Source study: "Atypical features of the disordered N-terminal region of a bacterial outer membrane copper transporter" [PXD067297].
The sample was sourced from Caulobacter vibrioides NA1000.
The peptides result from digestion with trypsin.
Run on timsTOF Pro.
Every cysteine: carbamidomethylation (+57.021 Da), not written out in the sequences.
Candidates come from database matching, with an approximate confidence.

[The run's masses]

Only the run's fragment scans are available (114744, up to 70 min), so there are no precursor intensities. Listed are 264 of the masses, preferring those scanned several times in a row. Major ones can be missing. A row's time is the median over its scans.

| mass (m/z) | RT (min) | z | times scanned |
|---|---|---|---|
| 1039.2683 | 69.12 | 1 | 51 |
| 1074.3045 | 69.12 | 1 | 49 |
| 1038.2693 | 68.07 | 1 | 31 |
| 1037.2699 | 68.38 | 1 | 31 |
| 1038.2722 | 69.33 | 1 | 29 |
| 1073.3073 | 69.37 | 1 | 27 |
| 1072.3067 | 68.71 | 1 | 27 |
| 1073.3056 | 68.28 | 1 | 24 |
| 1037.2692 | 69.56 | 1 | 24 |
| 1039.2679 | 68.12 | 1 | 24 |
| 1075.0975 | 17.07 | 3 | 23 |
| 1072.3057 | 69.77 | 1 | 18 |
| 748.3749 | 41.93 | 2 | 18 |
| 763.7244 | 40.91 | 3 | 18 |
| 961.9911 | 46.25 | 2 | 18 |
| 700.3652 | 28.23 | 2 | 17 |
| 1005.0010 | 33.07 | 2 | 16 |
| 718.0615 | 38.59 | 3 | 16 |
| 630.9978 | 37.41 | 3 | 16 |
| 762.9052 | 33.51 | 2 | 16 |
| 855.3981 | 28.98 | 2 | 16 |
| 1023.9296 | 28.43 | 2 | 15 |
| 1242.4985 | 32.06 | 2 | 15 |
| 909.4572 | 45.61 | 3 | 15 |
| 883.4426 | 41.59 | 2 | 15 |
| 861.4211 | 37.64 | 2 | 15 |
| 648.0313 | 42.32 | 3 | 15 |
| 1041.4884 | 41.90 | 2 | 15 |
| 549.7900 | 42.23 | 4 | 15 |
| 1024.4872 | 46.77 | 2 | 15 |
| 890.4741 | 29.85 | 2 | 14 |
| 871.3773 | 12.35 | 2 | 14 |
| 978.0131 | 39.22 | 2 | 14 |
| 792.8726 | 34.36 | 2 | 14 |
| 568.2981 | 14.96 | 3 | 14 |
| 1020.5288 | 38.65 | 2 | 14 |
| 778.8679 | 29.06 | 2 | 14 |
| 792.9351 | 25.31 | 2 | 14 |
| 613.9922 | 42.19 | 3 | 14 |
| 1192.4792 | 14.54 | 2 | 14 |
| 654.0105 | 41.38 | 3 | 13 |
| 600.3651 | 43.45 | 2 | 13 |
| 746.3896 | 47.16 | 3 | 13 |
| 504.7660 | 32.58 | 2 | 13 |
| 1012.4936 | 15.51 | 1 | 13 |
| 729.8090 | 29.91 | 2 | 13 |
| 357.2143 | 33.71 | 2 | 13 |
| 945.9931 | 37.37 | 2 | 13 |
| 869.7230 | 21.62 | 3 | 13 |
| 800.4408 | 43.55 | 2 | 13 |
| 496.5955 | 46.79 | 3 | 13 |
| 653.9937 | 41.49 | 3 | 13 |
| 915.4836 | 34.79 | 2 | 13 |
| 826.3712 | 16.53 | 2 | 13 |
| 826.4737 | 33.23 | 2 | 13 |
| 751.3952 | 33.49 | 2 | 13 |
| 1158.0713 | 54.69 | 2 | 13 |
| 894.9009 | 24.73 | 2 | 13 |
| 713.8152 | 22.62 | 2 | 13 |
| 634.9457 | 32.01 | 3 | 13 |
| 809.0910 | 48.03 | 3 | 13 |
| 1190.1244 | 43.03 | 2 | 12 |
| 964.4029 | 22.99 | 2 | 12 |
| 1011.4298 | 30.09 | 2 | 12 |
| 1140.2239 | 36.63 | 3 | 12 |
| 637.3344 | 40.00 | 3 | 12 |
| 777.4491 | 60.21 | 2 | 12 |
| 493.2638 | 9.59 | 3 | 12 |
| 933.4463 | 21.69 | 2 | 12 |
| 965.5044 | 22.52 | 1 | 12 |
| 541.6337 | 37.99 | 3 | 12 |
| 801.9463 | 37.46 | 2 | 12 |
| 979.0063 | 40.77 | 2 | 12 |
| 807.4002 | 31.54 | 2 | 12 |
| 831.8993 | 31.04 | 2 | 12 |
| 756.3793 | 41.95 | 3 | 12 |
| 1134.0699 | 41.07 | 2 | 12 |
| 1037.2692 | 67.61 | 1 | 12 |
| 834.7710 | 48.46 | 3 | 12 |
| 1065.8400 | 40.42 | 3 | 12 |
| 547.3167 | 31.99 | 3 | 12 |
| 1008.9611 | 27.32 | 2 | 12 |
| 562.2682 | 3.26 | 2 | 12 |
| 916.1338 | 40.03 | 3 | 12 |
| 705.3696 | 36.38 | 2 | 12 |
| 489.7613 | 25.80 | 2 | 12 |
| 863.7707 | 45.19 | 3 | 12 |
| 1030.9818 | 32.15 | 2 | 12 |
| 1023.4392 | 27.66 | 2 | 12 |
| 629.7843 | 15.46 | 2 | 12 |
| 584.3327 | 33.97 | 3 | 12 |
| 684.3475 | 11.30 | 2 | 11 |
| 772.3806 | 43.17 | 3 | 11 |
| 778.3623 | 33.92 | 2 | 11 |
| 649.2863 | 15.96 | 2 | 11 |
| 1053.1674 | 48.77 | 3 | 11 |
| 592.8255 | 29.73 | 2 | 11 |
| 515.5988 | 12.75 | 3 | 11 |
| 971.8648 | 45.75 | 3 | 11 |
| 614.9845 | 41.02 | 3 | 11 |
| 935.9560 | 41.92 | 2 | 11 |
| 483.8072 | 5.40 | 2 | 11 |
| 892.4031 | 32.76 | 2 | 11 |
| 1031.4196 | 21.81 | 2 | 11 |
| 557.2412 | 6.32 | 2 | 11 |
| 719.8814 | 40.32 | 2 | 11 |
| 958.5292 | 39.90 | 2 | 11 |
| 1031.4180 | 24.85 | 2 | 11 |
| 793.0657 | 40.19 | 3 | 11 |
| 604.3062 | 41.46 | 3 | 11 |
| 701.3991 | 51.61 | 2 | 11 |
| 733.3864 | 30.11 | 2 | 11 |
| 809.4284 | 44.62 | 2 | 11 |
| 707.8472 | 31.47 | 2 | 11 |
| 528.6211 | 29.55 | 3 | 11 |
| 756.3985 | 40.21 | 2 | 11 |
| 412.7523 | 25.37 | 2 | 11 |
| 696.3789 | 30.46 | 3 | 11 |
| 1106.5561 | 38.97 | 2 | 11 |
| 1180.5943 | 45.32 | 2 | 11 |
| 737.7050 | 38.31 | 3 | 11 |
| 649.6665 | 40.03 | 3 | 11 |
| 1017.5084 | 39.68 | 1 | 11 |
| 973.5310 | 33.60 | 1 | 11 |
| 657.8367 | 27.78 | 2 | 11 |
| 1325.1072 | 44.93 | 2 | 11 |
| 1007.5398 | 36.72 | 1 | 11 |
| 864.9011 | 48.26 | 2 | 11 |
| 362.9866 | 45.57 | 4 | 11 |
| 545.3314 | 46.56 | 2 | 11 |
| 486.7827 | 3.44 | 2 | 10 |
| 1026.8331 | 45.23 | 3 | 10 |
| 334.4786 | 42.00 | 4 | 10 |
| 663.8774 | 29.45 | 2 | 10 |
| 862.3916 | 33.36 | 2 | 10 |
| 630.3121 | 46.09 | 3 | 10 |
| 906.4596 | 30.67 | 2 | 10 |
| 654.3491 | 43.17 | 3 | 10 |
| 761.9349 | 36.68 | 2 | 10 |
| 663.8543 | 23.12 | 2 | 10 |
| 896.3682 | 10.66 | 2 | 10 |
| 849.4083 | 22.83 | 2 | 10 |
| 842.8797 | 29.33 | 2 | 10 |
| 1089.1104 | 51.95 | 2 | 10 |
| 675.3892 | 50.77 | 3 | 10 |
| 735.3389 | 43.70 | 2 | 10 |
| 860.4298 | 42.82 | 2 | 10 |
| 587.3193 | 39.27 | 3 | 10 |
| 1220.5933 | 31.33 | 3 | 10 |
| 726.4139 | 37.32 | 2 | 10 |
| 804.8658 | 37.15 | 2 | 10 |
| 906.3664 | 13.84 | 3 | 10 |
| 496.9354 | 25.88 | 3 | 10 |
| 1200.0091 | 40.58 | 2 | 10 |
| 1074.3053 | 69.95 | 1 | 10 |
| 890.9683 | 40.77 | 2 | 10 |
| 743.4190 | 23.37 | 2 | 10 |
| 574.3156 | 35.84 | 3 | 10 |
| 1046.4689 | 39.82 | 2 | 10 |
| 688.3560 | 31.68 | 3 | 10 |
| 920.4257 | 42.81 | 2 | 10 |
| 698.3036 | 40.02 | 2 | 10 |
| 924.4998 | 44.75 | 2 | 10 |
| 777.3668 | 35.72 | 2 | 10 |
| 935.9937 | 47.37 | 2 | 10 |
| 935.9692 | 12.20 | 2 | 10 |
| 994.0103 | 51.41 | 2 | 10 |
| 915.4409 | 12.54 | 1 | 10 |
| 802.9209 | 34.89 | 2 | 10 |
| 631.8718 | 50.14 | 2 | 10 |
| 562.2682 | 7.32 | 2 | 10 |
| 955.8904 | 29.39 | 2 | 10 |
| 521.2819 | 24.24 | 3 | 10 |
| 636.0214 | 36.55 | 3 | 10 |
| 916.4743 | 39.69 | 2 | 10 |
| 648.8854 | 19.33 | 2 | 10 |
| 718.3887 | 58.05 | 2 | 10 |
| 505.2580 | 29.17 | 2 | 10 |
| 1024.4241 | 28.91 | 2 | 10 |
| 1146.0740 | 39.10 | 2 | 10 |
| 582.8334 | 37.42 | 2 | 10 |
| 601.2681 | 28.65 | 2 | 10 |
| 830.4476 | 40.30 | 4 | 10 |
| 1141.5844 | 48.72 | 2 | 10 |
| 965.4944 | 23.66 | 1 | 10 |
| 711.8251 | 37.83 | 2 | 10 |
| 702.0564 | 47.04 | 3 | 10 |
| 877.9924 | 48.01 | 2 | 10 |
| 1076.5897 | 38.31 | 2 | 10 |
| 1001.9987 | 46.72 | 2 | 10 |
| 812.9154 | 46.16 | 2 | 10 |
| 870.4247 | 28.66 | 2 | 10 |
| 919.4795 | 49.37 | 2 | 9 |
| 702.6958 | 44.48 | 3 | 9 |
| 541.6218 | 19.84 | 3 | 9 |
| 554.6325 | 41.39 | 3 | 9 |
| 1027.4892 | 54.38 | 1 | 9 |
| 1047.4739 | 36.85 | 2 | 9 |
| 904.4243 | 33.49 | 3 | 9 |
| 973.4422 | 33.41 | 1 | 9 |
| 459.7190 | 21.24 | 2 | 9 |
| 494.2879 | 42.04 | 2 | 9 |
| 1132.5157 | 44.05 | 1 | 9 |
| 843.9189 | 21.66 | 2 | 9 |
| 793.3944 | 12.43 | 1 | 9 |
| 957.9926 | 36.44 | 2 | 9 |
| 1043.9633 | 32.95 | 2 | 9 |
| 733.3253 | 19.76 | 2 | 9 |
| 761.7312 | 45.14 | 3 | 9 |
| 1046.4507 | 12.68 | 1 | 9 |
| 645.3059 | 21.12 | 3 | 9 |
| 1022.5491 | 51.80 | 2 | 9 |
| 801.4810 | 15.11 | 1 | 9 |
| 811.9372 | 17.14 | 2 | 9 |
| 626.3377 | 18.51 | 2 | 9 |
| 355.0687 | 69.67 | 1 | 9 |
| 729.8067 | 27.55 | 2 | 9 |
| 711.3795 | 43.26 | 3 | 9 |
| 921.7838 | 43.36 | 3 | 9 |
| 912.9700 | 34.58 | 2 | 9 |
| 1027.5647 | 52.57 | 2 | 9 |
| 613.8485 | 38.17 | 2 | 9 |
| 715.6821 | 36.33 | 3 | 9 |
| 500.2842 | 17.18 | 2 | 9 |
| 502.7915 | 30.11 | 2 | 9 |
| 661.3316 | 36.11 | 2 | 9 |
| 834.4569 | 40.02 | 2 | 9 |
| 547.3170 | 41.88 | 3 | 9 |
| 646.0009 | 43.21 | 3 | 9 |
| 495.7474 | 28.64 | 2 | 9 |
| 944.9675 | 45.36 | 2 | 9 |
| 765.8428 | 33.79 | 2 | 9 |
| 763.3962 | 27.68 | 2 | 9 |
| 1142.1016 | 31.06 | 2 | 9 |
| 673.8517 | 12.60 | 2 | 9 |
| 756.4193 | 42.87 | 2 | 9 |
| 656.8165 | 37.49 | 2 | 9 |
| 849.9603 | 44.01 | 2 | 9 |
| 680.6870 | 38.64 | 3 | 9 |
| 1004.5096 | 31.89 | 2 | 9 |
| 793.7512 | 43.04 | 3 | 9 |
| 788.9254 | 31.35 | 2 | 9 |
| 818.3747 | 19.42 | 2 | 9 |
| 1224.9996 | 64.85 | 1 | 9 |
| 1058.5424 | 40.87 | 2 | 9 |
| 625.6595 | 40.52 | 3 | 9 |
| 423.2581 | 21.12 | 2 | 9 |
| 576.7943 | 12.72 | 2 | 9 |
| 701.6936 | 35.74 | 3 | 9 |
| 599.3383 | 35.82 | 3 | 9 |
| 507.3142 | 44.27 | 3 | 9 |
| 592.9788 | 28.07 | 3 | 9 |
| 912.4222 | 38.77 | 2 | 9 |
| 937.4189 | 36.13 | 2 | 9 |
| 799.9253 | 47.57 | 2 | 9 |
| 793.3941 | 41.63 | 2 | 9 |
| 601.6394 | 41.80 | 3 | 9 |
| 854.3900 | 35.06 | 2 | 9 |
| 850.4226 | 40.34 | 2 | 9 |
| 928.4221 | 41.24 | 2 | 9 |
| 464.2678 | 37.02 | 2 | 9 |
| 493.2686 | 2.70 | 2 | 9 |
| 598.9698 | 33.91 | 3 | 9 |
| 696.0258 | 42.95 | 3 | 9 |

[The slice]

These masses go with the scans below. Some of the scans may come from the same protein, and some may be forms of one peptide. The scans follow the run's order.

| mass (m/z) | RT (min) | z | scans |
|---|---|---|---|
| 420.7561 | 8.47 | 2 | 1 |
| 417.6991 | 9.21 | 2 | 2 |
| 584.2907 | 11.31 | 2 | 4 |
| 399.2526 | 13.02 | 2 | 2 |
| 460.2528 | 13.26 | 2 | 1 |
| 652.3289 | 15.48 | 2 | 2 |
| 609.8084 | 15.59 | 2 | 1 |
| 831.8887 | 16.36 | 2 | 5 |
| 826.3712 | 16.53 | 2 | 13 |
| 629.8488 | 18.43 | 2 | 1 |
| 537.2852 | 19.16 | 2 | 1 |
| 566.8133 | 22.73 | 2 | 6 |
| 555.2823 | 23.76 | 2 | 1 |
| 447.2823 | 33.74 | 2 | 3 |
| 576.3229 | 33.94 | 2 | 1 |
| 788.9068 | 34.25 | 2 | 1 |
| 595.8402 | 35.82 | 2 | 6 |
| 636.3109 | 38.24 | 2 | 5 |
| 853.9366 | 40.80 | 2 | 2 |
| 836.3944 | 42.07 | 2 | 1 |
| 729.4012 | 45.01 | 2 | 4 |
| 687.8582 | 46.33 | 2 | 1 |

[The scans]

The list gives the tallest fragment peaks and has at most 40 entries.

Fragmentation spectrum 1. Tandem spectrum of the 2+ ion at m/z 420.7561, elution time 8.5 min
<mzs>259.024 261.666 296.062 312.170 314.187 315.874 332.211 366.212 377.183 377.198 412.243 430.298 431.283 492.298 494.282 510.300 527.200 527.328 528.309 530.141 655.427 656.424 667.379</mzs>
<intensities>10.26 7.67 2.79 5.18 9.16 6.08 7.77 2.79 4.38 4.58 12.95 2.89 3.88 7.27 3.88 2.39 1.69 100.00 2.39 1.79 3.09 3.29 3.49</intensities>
Sequence: QGKPVVGR (prob. 0.40) or another sequence or form (prob. 0.60)
Matched peaks: 314.187 is b(3), 412.243 is p-NH3++, 492.298 is b(5)-H2O, 510.300 is b(5), 527.328 is y(5), 655.427 is y(6)

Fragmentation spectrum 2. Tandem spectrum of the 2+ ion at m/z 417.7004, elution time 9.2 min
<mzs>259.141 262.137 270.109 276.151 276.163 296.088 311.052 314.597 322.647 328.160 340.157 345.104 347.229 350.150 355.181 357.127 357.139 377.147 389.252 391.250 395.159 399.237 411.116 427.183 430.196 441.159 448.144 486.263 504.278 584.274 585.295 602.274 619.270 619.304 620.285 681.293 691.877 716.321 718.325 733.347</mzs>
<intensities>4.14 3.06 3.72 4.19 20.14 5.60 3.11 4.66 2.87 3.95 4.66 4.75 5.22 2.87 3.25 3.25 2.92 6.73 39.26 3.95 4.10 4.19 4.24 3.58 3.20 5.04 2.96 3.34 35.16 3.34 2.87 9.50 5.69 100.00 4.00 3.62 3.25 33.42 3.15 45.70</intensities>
Sequence: TNDDITR (prob. 0.99)
Source protein: Methyl-accepting chemotaxis protein (CCNA_00543, A0A0H3C4X3)
Matched peaks: 259.141 is y(2)-NH3, 345.104 is int NDD, 389.252 is y(3), 486.263 is y(4)-H2O, 504.278 is y(4), 602.274 is y(5)-NH3, 619.304 is y(5), 716.321 is y(6)-NH3, 733.347 is y(6)

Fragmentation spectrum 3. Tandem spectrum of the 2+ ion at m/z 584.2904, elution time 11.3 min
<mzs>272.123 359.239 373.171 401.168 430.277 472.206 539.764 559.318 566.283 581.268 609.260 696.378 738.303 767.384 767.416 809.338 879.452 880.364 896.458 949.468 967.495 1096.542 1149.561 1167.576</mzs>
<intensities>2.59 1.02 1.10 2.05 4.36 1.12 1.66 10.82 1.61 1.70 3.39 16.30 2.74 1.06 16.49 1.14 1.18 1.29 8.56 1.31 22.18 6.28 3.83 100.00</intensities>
Sequence: AEAEAHEAALR (prob. 0.99)
Source protein: LysR-family transcriptional regulator (CCNA_01174, A0A0H3C7A7)
Matched peaks: 272.123 is b(3), 359.239 is y(3), 373.171 is a(4), 401.168 is b(4), 430.277 is y(4), 472.206 is b(5), 539.764 is y(10)-H2O++, 559.318 is y(5), 581.268 is a(6), 609.260 is b(6), 696.378 is y(6), 738.303 is b(7), 767.416 is y(7), 809.338 is b(8), 880.364 is b(9), 896.458 is y(8), 949.468 is y(9)-H2O, 967.495 is y(9), 1096.542 is y(10), 1167.576 is p

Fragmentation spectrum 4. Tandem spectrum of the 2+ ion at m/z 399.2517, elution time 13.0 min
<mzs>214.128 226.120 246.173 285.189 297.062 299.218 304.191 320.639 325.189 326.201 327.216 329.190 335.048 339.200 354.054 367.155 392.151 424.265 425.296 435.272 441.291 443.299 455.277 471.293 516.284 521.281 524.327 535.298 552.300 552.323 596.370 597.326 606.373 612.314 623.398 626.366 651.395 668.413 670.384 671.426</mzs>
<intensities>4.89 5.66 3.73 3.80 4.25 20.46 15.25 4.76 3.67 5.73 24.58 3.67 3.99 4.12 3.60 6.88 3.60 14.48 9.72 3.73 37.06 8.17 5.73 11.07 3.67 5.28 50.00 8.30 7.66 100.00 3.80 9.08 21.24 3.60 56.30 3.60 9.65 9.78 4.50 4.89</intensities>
Sequence: GRLPQVK (prob. 0.95)
Source protein: LysR-family transcriptional regulator (CCNA_01174, A0A0H3C7A7)
Matched peaks: 214.128 is b(2), 299.218 is a(3), 325.189 is int PQV, 326.201 is b(6)++, 327.216 is b(3), 339.200 is int LPQ, 424.265 is b(4), 471.293 is y(4), 524.327 is a(5), 535.298 is b(5)-NH3, 552.323 is b(5), 623.398 is a(6), 651.395 is b(6)

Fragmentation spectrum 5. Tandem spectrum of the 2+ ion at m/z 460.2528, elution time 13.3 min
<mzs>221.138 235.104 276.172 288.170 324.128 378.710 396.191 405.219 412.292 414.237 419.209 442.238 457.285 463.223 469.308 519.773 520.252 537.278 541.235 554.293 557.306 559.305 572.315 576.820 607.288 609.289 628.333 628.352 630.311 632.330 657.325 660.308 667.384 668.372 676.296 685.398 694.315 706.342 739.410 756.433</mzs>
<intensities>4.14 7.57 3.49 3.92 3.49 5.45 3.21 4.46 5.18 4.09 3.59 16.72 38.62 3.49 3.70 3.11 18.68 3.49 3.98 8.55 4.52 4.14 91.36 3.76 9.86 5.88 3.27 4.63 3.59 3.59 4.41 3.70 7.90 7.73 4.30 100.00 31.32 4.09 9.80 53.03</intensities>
Sequence: YALDGRPK (prob. 0.99)
Source protein: Diacylglycerol kinase related protein (CCNA_03670, A0A0H3CCS9)
Matched peaks: 235.104 is b(2), 442.238 is int LDGR, 457.285 is y(4), 463.223 is b(4), 572.315 is y(5), 667.384 is y(6)-H2O, 668.372 is y(6)-NH3, 685.398 is y(6), 739.410 is y(7)-NH3, 756.433 is y(7)

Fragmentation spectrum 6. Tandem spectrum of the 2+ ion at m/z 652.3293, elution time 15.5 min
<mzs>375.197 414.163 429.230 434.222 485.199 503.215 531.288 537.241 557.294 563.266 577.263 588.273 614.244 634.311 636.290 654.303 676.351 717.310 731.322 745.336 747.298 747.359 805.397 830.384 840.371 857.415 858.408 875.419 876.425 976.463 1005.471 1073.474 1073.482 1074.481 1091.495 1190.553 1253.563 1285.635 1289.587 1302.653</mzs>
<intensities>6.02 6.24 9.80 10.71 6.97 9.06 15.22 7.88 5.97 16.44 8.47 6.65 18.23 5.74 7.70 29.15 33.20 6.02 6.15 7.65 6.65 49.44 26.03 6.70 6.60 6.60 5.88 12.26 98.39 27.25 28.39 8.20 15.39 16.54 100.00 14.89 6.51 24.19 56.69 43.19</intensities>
Sequence: IVDTQTN(+0.98)GVAER (prob. 0.95)
Source protein: Arylamine N-acetyltransferase (CCNA_01634, A0A0H3C732)
Matched peaks: 375.197 is y(3), 429.230 is b(4), 531.288 is y(5), 537.241 is y(10)-H2O++, 557.294 is b(5), 747.359 is y(7), 830.384 is b(8), 857.415 is y(8)-H2O, 858.408 is y(8)-NH3, 875.419 is y(8), 976.463 is y(9), 1073.482 is y(10)-H2O, 1074.481 is y(10)-NH3, 1091.495 is y(10), 1190.553 is y(11)

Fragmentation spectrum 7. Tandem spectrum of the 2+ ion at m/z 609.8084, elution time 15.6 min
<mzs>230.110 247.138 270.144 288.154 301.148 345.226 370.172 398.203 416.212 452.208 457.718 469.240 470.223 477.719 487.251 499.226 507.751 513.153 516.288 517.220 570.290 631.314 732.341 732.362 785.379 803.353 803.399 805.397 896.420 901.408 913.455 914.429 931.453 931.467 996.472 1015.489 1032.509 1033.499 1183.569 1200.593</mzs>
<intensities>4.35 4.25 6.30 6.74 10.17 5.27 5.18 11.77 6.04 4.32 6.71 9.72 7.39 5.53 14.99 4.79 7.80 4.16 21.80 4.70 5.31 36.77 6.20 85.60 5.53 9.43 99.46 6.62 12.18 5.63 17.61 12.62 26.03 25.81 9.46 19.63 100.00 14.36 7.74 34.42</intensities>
Sequence: SVTQATDGNLGR (prob. 0.99)
Source protein: MarR/EmrR family transcriptional regulator (CCNA_00924, A0A0H3C5Y3)
Matched peaks: 270.144 is b(3)-H2O, 288.154 is b(3), 301.148 is int TQA, 345.226 is y(3), 398.203 is b(4)-H2O, 416.212 is b(4), 457.718 is y(9)-NH3++, 469.240 is b(5)-H2O, 470.223 is b(5)-NH3, 487.251 is b(5), 507.751 is y(10)-H2O++, 516.288 is y(5), 570.290 is b(6)-H2O, 631.314 is y(6), 732.362 is y(7), 785.379 is y(8)-H2O, 803.399 is y(8), 913.455 is y(9)-H2O, 914.429 is y(9)-NH3, 931.453 is y(9), 1015.489 is y(10)-NH3, 1032.509 is y(10)

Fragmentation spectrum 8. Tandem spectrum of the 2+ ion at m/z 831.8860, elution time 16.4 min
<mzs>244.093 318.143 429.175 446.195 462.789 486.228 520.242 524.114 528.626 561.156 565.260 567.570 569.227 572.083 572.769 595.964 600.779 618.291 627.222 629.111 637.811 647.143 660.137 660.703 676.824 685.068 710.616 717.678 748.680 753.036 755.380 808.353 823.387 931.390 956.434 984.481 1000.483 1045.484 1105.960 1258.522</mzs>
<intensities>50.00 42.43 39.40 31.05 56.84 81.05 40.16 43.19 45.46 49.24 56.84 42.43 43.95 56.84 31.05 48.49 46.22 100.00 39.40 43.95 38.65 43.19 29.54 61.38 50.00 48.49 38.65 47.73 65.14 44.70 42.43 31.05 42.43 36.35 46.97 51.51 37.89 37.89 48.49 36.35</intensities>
Sequence: unidentified

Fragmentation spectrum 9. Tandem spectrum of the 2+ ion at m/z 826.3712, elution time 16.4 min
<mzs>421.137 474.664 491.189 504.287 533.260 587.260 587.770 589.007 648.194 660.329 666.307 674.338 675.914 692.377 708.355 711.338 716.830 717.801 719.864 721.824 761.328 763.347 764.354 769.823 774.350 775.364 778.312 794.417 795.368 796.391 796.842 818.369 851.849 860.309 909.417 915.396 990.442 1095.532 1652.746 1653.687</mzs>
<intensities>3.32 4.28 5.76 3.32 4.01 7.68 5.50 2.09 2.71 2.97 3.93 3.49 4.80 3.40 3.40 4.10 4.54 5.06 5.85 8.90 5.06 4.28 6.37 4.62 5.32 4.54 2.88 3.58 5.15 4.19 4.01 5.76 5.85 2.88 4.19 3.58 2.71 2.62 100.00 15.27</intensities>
Sequence: unknown

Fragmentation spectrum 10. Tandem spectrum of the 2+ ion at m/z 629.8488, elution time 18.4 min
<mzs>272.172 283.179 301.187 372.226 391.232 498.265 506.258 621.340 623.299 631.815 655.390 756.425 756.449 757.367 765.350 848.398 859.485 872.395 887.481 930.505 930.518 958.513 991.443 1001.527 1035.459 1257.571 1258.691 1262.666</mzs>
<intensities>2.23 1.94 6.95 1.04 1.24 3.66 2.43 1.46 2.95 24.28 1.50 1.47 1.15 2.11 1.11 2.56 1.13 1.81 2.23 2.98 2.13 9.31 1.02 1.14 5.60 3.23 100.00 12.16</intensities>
Sequence: LRGQLSTMAPGK (prob. 0.90)
Source protein: Methyl-accepting chemotaxis protein (CCNA_00543, A0A0H3C4X3)
Matched peaks: 283.179 is y(3)-H2O, 301.187 is y(3), 372.226 is y(4), 621.340 is p-NH3++, 655.390 is b(6), 756.425 is b(7), 859.485 is a(8), 887.481 is b(8), 930.518 is a(9), 958.513 is b(9), 1258.691 is p

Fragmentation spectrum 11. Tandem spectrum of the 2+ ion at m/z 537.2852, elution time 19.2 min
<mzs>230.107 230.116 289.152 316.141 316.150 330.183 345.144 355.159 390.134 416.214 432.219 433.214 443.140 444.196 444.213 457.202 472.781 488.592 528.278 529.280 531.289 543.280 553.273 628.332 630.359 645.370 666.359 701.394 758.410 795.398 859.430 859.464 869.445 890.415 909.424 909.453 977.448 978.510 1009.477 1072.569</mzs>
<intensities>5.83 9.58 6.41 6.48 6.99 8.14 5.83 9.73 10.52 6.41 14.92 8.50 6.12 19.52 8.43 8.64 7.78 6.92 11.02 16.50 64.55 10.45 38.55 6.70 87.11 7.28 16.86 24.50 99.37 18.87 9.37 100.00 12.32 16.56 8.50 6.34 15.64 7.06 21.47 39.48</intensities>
Sequence: DVTGAVVEQR (prob. 0.99)
Source protein: Arylamine N-acetyltransferase (CCNA_01634, A0A0H3C732)
Matched peaks: 230.116 is int TGA, 316.150 is b(3), 355.159 is b(4)-H2O, 416.214 is a(5), 432.219 is y(3), 444.213 is b(5), 528.278 is p-H2O++, 531.289 is y(4), 543.280 is b(6), 630.359 is y(5), 701.394 is y(6), 758.410 is y(7), 859.464 is y(8)

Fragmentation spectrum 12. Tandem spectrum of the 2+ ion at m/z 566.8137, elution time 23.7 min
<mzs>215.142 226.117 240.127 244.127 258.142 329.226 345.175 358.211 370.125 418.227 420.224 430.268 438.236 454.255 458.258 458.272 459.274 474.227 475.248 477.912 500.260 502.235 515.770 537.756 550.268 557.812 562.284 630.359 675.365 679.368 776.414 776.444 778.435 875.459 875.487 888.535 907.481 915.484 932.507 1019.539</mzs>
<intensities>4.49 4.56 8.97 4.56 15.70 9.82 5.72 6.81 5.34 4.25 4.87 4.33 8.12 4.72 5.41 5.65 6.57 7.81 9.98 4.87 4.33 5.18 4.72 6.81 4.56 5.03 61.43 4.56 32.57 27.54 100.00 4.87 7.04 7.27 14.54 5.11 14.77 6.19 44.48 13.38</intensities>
Sequence: none found

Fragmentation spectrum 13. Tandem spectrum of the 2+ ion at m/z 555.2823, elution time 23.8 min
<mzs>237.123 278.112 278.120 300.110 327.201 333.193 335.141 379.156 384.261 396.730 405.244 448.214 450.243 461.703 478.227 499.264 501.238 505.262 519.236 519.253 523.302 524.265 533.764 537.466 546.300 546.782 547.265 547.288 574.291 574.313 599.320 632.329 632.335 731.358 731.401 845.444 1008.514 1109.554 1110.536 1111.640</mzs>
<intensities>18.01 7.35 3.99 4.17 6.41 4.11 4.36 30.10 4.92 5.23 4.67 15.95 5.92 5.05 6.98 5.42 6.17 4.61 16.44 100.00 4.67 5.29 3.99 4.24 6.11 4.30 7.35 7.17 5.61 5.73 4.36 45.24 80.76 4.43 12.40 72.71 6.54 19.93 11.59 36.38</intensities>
Sequence: TYNVLASEGR (prob. 0.99)
Source protein: Mth938-like membrane protein (CCNA_02068, A0A0H3C8W3)
Matched peaks: 237.123 is a(2), 278.112 is int YN, 327.201 is int NVL, 379.156 is b(3), 448.214 is y(4), 478.227 is b(4), 501.238 is y(5)-H2O, 519.253 is y(5), 574.291 is b(5)-NH3, 632.335 is y(6), 731.358 is b(7)-H2O, 731.401 is y(7), 845.444 is y(8), 1008.514 is y(9), 1109.554 is p

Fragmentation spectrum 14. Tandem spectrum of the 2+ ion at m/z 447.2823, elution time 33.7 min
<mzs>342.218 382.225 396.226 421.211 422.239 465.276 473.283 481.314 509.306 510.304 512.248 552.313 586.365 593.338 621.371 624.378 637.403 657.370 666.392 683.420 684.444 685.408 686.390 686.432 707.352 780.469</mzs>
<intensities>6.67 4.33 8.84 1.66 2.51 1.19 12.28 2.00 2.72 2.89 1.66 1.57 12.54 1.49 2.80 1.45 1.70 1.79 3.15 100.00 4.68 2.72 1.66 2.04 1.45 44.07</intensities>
Sequence: LPPLNALR (prob. 0.99)
Source protein: LysR-family transcriptional regulator (CCNA_01174, A0A0H3C7A7)
Matched peaks: 342.218 is y(6)++, 382.225 is y(7)-NH3++, 396.226 is int PLNA, 422.239 is int PPLN, 473.283 is y(4), 509.306 is int PLNAL, 586.365 is y(5), 666.392 is y(6)-NH3, 683.420 is y(6), 780.469 is y(7)

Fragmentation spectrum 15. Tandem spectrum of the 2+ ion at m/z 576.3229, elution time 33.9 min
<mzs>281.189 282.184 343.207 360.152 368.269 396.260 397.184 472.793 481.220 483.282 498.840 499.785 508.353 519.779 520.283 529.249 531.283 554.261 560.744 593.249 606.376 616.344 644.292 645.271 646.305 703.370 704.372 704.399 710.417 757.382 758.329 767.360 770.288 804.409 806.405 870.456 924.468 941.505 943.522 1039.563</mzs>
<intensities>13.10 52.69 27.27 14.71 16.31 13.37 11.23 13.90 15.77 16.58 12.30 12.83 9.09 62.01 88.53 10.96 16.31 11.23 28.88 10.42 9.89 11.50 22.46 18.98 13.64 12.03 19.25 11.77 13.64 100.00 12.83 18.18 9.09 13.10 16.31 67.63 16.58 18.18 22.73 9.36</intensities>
Sequence: IPAILDGEPAR (prob. 0.99)
Source protein: Diacylglycerol kinase related protein (CCNA_03670, A0A0H3CCS9)
Matched peaks: 282.184 is b(3), 343.207 is y(3), 508.353 is b(5), 519.779 is y(10)++, 644.292 is y(6), 757.382 is y(7), 870.456 is y(8), 924.468 is y(9)-NH3, 941.505 is y(9)

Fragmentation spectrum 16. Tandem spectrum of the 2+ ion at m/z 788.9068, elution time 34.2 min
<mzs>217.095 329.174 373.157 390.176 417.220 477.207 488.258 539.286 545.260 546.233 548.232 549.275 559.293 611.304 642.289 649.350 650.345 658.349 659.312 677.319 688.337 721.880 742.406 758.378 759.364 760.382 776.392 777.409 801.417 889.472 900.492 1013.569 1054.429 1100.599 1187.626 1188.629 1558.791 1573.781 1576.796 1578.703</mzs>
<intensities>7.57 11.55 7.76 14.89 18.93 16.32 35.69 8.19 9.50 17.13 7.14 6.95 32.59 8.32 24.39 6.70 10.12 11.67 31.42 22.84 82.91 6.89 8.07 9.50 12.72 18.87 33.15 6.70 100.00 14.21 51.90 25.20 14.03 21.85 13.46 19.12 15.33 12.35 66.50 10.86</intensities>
Sequence: FNQSSLVIEAAANGR (prob. 0.99)
Source protein: LysR-family transcriptional regulator (CCNA_01174, A0A0H3C7A7)
Matched peaks: 390.176 is b(3), 417.220 is y(4), 477.207 is b(4), 488.258 is y(5), 546.233 is b(5)-H2O, 559.293 is y(6), 649.350 is y(13)-H2O++, 658.349 is y(13)++, 659.312 is b(6)-H2O, 677.319 is b(6), 688.337 is y(7), 758.378 is b(7)-H2O, 759.364 is b(7)-NH3, 776.392 is b(7), 801.417 is y(8), 889.472 is b(8), 900.492 is y(9), 1013.569 is y(10), 1100.599 is y(11), 1187.626 is y(12), 1188.629 is y(12) isotope, 1576.796 is p

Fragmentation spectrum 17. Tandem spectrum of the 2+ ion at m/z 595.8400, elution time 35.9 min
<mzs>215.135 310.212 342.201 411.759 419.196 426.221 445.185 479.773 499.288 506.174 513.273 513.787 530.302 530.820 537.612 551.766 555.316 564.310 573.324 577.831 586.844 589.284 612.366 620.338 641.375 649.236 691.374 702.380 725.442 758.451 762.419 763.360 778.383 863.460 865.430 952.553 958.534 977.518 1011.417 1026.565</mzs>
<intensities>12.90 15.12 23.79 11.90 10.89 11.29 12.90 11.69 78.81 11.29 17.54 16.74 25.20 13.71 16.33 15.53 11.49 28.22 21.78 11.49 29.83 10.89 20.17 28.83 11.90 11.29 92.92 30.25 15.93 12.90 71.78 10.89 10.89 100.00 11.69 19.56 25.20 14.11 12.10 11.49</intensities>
Sequence: LTLTAAPSFAAK (prob. 0.90)
Source protein: LysR-family transcriptional regulator (CCNA_01174, A0A0H3C7A7)
Matched peaks: 310.212 is b(3)-H2O, 479.773 is y(10)-H2O++, 530.302 is y(11)-H2O++, 586.844 is p-H2O++, 620.338 is y(6), 691.374 is y(7), 762.419 is y(8), 863.460 is y(9), 958.534 is y(10)-H2O, 1026.565 is b(11)-H2O

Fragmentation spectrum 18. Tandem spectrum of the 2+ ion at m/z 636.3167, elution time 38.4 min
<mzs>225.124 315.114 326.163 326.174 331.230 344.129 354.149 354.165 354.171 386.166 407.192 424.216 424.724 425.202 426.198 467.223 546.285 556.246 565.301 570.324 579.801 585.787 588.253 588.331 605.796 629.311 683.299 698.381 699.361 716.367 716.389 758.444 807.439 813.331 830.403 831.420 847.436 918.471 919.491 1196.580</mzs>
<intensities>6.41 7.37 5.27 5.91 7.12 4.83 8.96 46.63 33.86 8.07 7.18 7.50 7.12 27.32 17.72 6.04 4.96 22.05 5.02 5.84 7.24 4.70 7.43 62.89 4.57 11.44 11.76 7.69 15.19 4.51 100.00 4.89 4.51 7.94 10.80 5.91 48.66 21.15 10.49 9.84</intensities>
Sequence: (-17.03)-QLEAMQEQIAK (prob. 0.99)
Source protein: Methyl-accepting chemotaxis protein (CCNA_00543, A0A0H3C4X3)
Matched peaks: 225.124 is b(2), 326.174 is a(3), 331.230 is y(3), 354.165 is b(3), 386.166 is int QEQ, 407.192 is b(4)-H2O, 424.216 is y(7)++, 425.202 is b(4), 556.246 is b(5), 570.324 is y(5)-H2O, 588.331 is y(5), 698.381 is y(6)-H2O, 699.361 is y(6)-NH3, 716.389 is y(6), 813.331 is b(7), 830.403 is y(7)-NH3, 847.436 is y(7), 918.471 is y(8)

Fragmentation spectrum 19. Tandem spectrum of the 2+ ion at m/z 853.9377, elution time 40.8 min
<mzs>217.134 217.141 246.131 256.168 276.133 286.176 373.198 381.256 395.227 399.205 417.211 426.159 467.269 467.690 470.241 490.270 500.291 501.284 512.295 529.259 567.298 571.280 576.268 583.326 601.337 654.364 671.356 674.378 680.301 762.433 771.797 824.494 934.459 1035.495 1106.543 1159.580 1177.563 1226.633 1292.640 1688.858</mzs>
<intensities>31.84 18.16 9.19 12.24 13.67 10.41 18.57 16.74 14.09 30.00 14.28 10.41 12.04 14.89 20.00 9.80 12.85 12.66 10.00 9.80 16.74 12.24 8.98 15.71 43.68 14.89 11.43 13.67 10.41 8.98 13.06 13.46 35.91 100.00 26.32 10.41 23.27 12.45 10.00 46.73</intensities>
Sequence: IMATLAATPDEAVEFK (prob. 0.90)
Source protein: MarR/EmrR family transcriptional regulator (CCNA_00924, A0A0H3C5Y3)
Matched peaks: 217.134 is a(2), 286.176 is int ATL, 399.205 is b(4)-H2O, 417.211 is b(4), 512.295 is b(5)-H2O, 583.326 is b(6)-H2O, 601.337 is b(6), 654.364 is b(7)-H2O, 934.459 is y(8), 1035.495 is y(9), 1106.543 is y(10), 1159.580 is y(11)-H2O, 1177.563 is y(11)

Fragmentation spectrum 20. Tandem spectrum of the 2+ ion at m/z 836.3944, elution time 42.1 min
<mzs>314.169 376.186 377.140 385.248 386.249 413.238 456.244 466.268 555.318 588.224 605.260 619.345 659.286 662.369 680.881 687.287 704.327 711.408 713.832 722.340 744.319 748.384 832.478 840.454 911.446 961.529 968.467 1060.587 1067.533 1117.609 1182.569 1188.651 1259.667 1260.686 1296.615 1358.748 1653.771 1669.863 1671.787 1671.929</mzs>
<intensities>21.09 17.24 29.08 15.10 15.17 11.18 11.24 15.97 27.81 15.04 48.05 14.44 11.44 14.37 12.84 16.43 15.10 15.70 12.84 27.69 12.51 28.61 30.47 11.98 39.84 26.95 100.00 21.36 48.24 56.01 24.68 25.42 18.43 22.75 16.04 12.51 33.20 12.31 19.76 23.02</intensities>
Sequence: DLFNDVGYEETTIR (prob. 0.99)
Source protein: TetR family transcriptional regulator (CCNA_00770, A0A0H3C5I9)
Matched peaks: 376.186 is b(3), 588.224 is b(5)-NH3, 605.260 is b(5), 619.345 is y(5), 687.287 is b(6)-NH3, 704.327 is b(6), 713.832 is y(12)-NH3++, 722.340 is y(12)++, 744.319 is b(7)-NH3, 748.384 is y(6), 911.446 is y(7), 968.467 is y(8), 1067.533 is y(9), 1182.569 is y(10), 1296.615 is y(11), 1671.787 is p
Probable second peptide in the scan: EALVAAGVEGLTVSEVK [z=2] - 314.169 is b(3), 413.238 is b(4), 555.318 is b(6), 662.369 is y(6), 711.408 is b(8), 832.478 is y(8), 1060.587 is y(10), 1117.609 is y(11), 1188.651 is y(12), 1358.748 is y(14)

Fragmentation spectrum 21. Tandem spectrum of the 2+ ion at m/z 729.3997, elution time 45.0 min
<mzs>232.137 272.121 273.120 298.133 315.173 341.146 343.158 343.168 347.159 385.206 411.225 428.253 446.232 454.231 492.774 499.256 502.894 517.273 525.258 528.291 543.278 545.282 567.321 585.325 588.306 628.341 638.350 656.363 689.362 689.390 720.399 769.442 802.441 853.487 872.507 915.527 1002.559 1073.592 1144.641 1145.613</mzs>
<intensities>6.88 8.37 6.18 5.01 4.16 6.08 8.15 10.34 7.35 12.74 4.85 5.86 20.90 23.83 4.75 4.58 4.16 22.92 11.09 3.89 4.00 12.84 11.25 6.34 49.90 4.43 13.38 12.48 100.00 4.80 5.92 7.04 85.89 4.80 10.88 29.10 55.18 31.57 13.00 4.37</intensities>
Sequence: LAEAASLLTAAVDGR (prob. 0.99)
Source protein: LysR-family transcriptional regulator (CCNA_01174, A0A0H3C7A7)
Matched peaks: 232.137 is y(2), 272.121 is int AEA, 343.158 is int AEAA, 385.206 is b(4), 446.232 is y(4), 492.774 is y(10)-H2O++, 499.256 is y(5)-H2O, 517.273 is y(5), 525.258 is b(6)-H2O, 528.291 is y(11)-H2O++, 543.278 is b(6), 588.306 is y(6), 628.341 is y(13)-H2O++, 638.350 is b(7)-H2O, 656.363 is b(7), 689.362 is y(7), 720.399 is p-H2O++, 769.442 is b(8), 802.441 is y(8), 915.527 is y(9), 1002.559 is y(10), 1073.592 is y(11), 1144.641 is y(12)

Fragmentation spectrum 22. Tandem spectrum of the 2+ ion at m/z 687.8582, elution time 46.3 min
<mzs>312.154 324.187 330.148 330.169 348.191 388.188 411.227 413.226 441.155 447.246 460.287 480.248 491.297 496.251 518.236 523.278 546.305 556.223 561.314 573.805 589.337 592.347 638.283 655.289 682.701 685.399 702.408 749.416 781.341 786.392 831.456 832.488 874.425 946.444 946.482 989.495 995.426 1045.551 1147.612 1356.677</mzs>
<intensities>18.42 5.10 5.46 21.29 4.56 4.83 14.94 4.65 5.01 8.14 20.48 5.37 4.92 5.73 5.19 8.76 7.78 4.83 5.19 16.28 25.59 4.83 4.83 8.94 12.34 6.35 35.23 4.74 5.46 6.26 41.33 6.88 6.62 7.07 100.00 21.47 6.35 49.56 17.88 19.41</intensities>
Sequence: DLTVDELEATLR (prob. 0.99)
Source protein: Arylamine N-acetyltransferase (CCNA_01634, A0A0H3C732)
Matched peaks: 312.154 is b(3)-H2O, 330.169 is b(3), 411.227 is b(4)-H2O, 460.287 is y(4), 523.278 is y(9)++, 573.805 is y(10)++, 589.337 is y(5), 655.289 is b(6)-H2O, 702.408 is y(6), 786.392 is b(7), 831.456 is y(7), 946.482 is y(8), 1045.551 is y(9)

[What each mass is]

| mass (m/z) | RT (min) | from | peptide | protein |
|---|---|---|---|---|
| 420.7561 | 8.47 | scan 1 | QGKPVVGR (only a guess) | - |
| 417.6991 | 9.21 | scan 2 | TNDDITR | Methyl-accepting chemotaxis protein (A0A0H3C4X3) |
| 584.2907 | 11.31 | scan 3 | AEAEAHEAALR | LysR-family transcriptional regulator (A0A0H3C7A7) |
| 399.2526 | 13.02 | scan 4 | GRLPQVK | LysR-family transcriptional regulator (A0A0H3C7A7) |
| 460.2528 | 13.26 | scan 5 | YALDGRPK | Diacylglycerol kinase related protein (A0A0H3CCS9) |
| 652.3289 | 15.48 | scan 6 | IVDTQTN(+0.98)GVAER | Arylamine N-acetyltransferase (A0A0H3C732) |
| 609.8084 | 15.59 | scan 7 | SVTQATDGNLGR | MarR/EmrR family transcriptional regulator (A0A0H3C5Y3) |
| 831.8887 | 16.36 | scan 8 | no label | - |
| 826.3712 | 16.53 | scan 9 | no label | - |
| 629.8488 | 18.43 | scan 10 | LRGQLSTMAPGK | Methyl-accepting chemotaxis protein (A0A0H3C4X3) |
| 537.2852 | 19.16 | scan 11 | DVTGAVVEQR | Arylamine N-acetyltransferase (A0A0H3C732) |
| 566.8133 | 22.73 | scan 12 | no label | - |
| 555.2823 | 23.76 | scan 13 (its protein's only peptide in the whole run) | TYNVLASEGR | Mth938-like membrane protein (A0A0H3C8W3) (rests on one peptide) |
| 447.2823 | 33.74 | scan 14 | LPPLNALR | LysR-family transcriptional regulator (A0A0H3C7A7) |
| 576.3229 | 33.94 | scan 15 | IPAILDGEPAR | Diacylglycerol kinase related protein (A0A0H3CCS9) |
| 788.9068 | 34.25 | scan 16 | FNQSSLVIEAAANGR | LysR-family transcriptional regulator (A0A0H3C7A7) |
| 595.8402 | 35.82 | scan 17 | LTLTAAPSFAAK | LysR-family transcriptional regulator (A0A0H3C7A7) |
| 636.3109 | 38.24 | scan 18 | (-17.03)-QLEAMQEQIAK | Methyl-accepting chemotaxis protein (A0A0H3C4X3) |
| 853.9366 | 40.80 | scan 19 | IMATLAATPDEAVEFK | MarR/EmrR family transcriptional regulator (A0A0H3C5Y3) |
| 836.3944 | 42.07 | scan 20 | DLFNDVGYEETTIR | TetR family transcriptional regulator (A0A0H3C5I9) |
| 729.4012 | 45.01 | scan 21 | LAEAASLLTAAVDGR | LysR-family transcriptional regulator (A0A0H3C7A7) |
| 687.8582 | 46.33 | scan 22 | DLTVDELEATLR | Arylamine N-acetyltransferase (A0A0H3C732) |

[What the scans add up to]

- Scans 2, 10 and 18: 3 peptides of Methyl-accepting chemotaxis protein (CCNA_00543, A0A0H3C4X3). These scans cover residues 63-69, 127-138 and 201-211 of its 216 residues.
- Scans 3, 4, 14, 16, 17 and 21: 6 peptides of LysR-family transcriptional regulator (CCNA_01174, A0A0H3C7A7). These scans cover residues 10-17, 85-99, 101-112, 230-244, 286-292 and 300-310 of its 318 residues.
- Scans 5 and 15: 2 peptides of Diacylglycerol kinase related protein (CCNA_03670, A0A0H3CCS9). These scans cover residues 174-181 and 252-262 of its 284 residues.
- Scans 6, 11 and 22: 3 peptides of Arylamine N-acetyltransferase (CCNA_01634, A0A0H3C732). These scans cover residues 159-170 and 237-258 of its 283 residues.
- Scans 7 and 19: 2 peptides of MarR/EmrR family transcriptional regulator (CCNA_00924, A0A0H3C5Y3). These scans cover residues 13-28 and 32-43 of its 92 residues.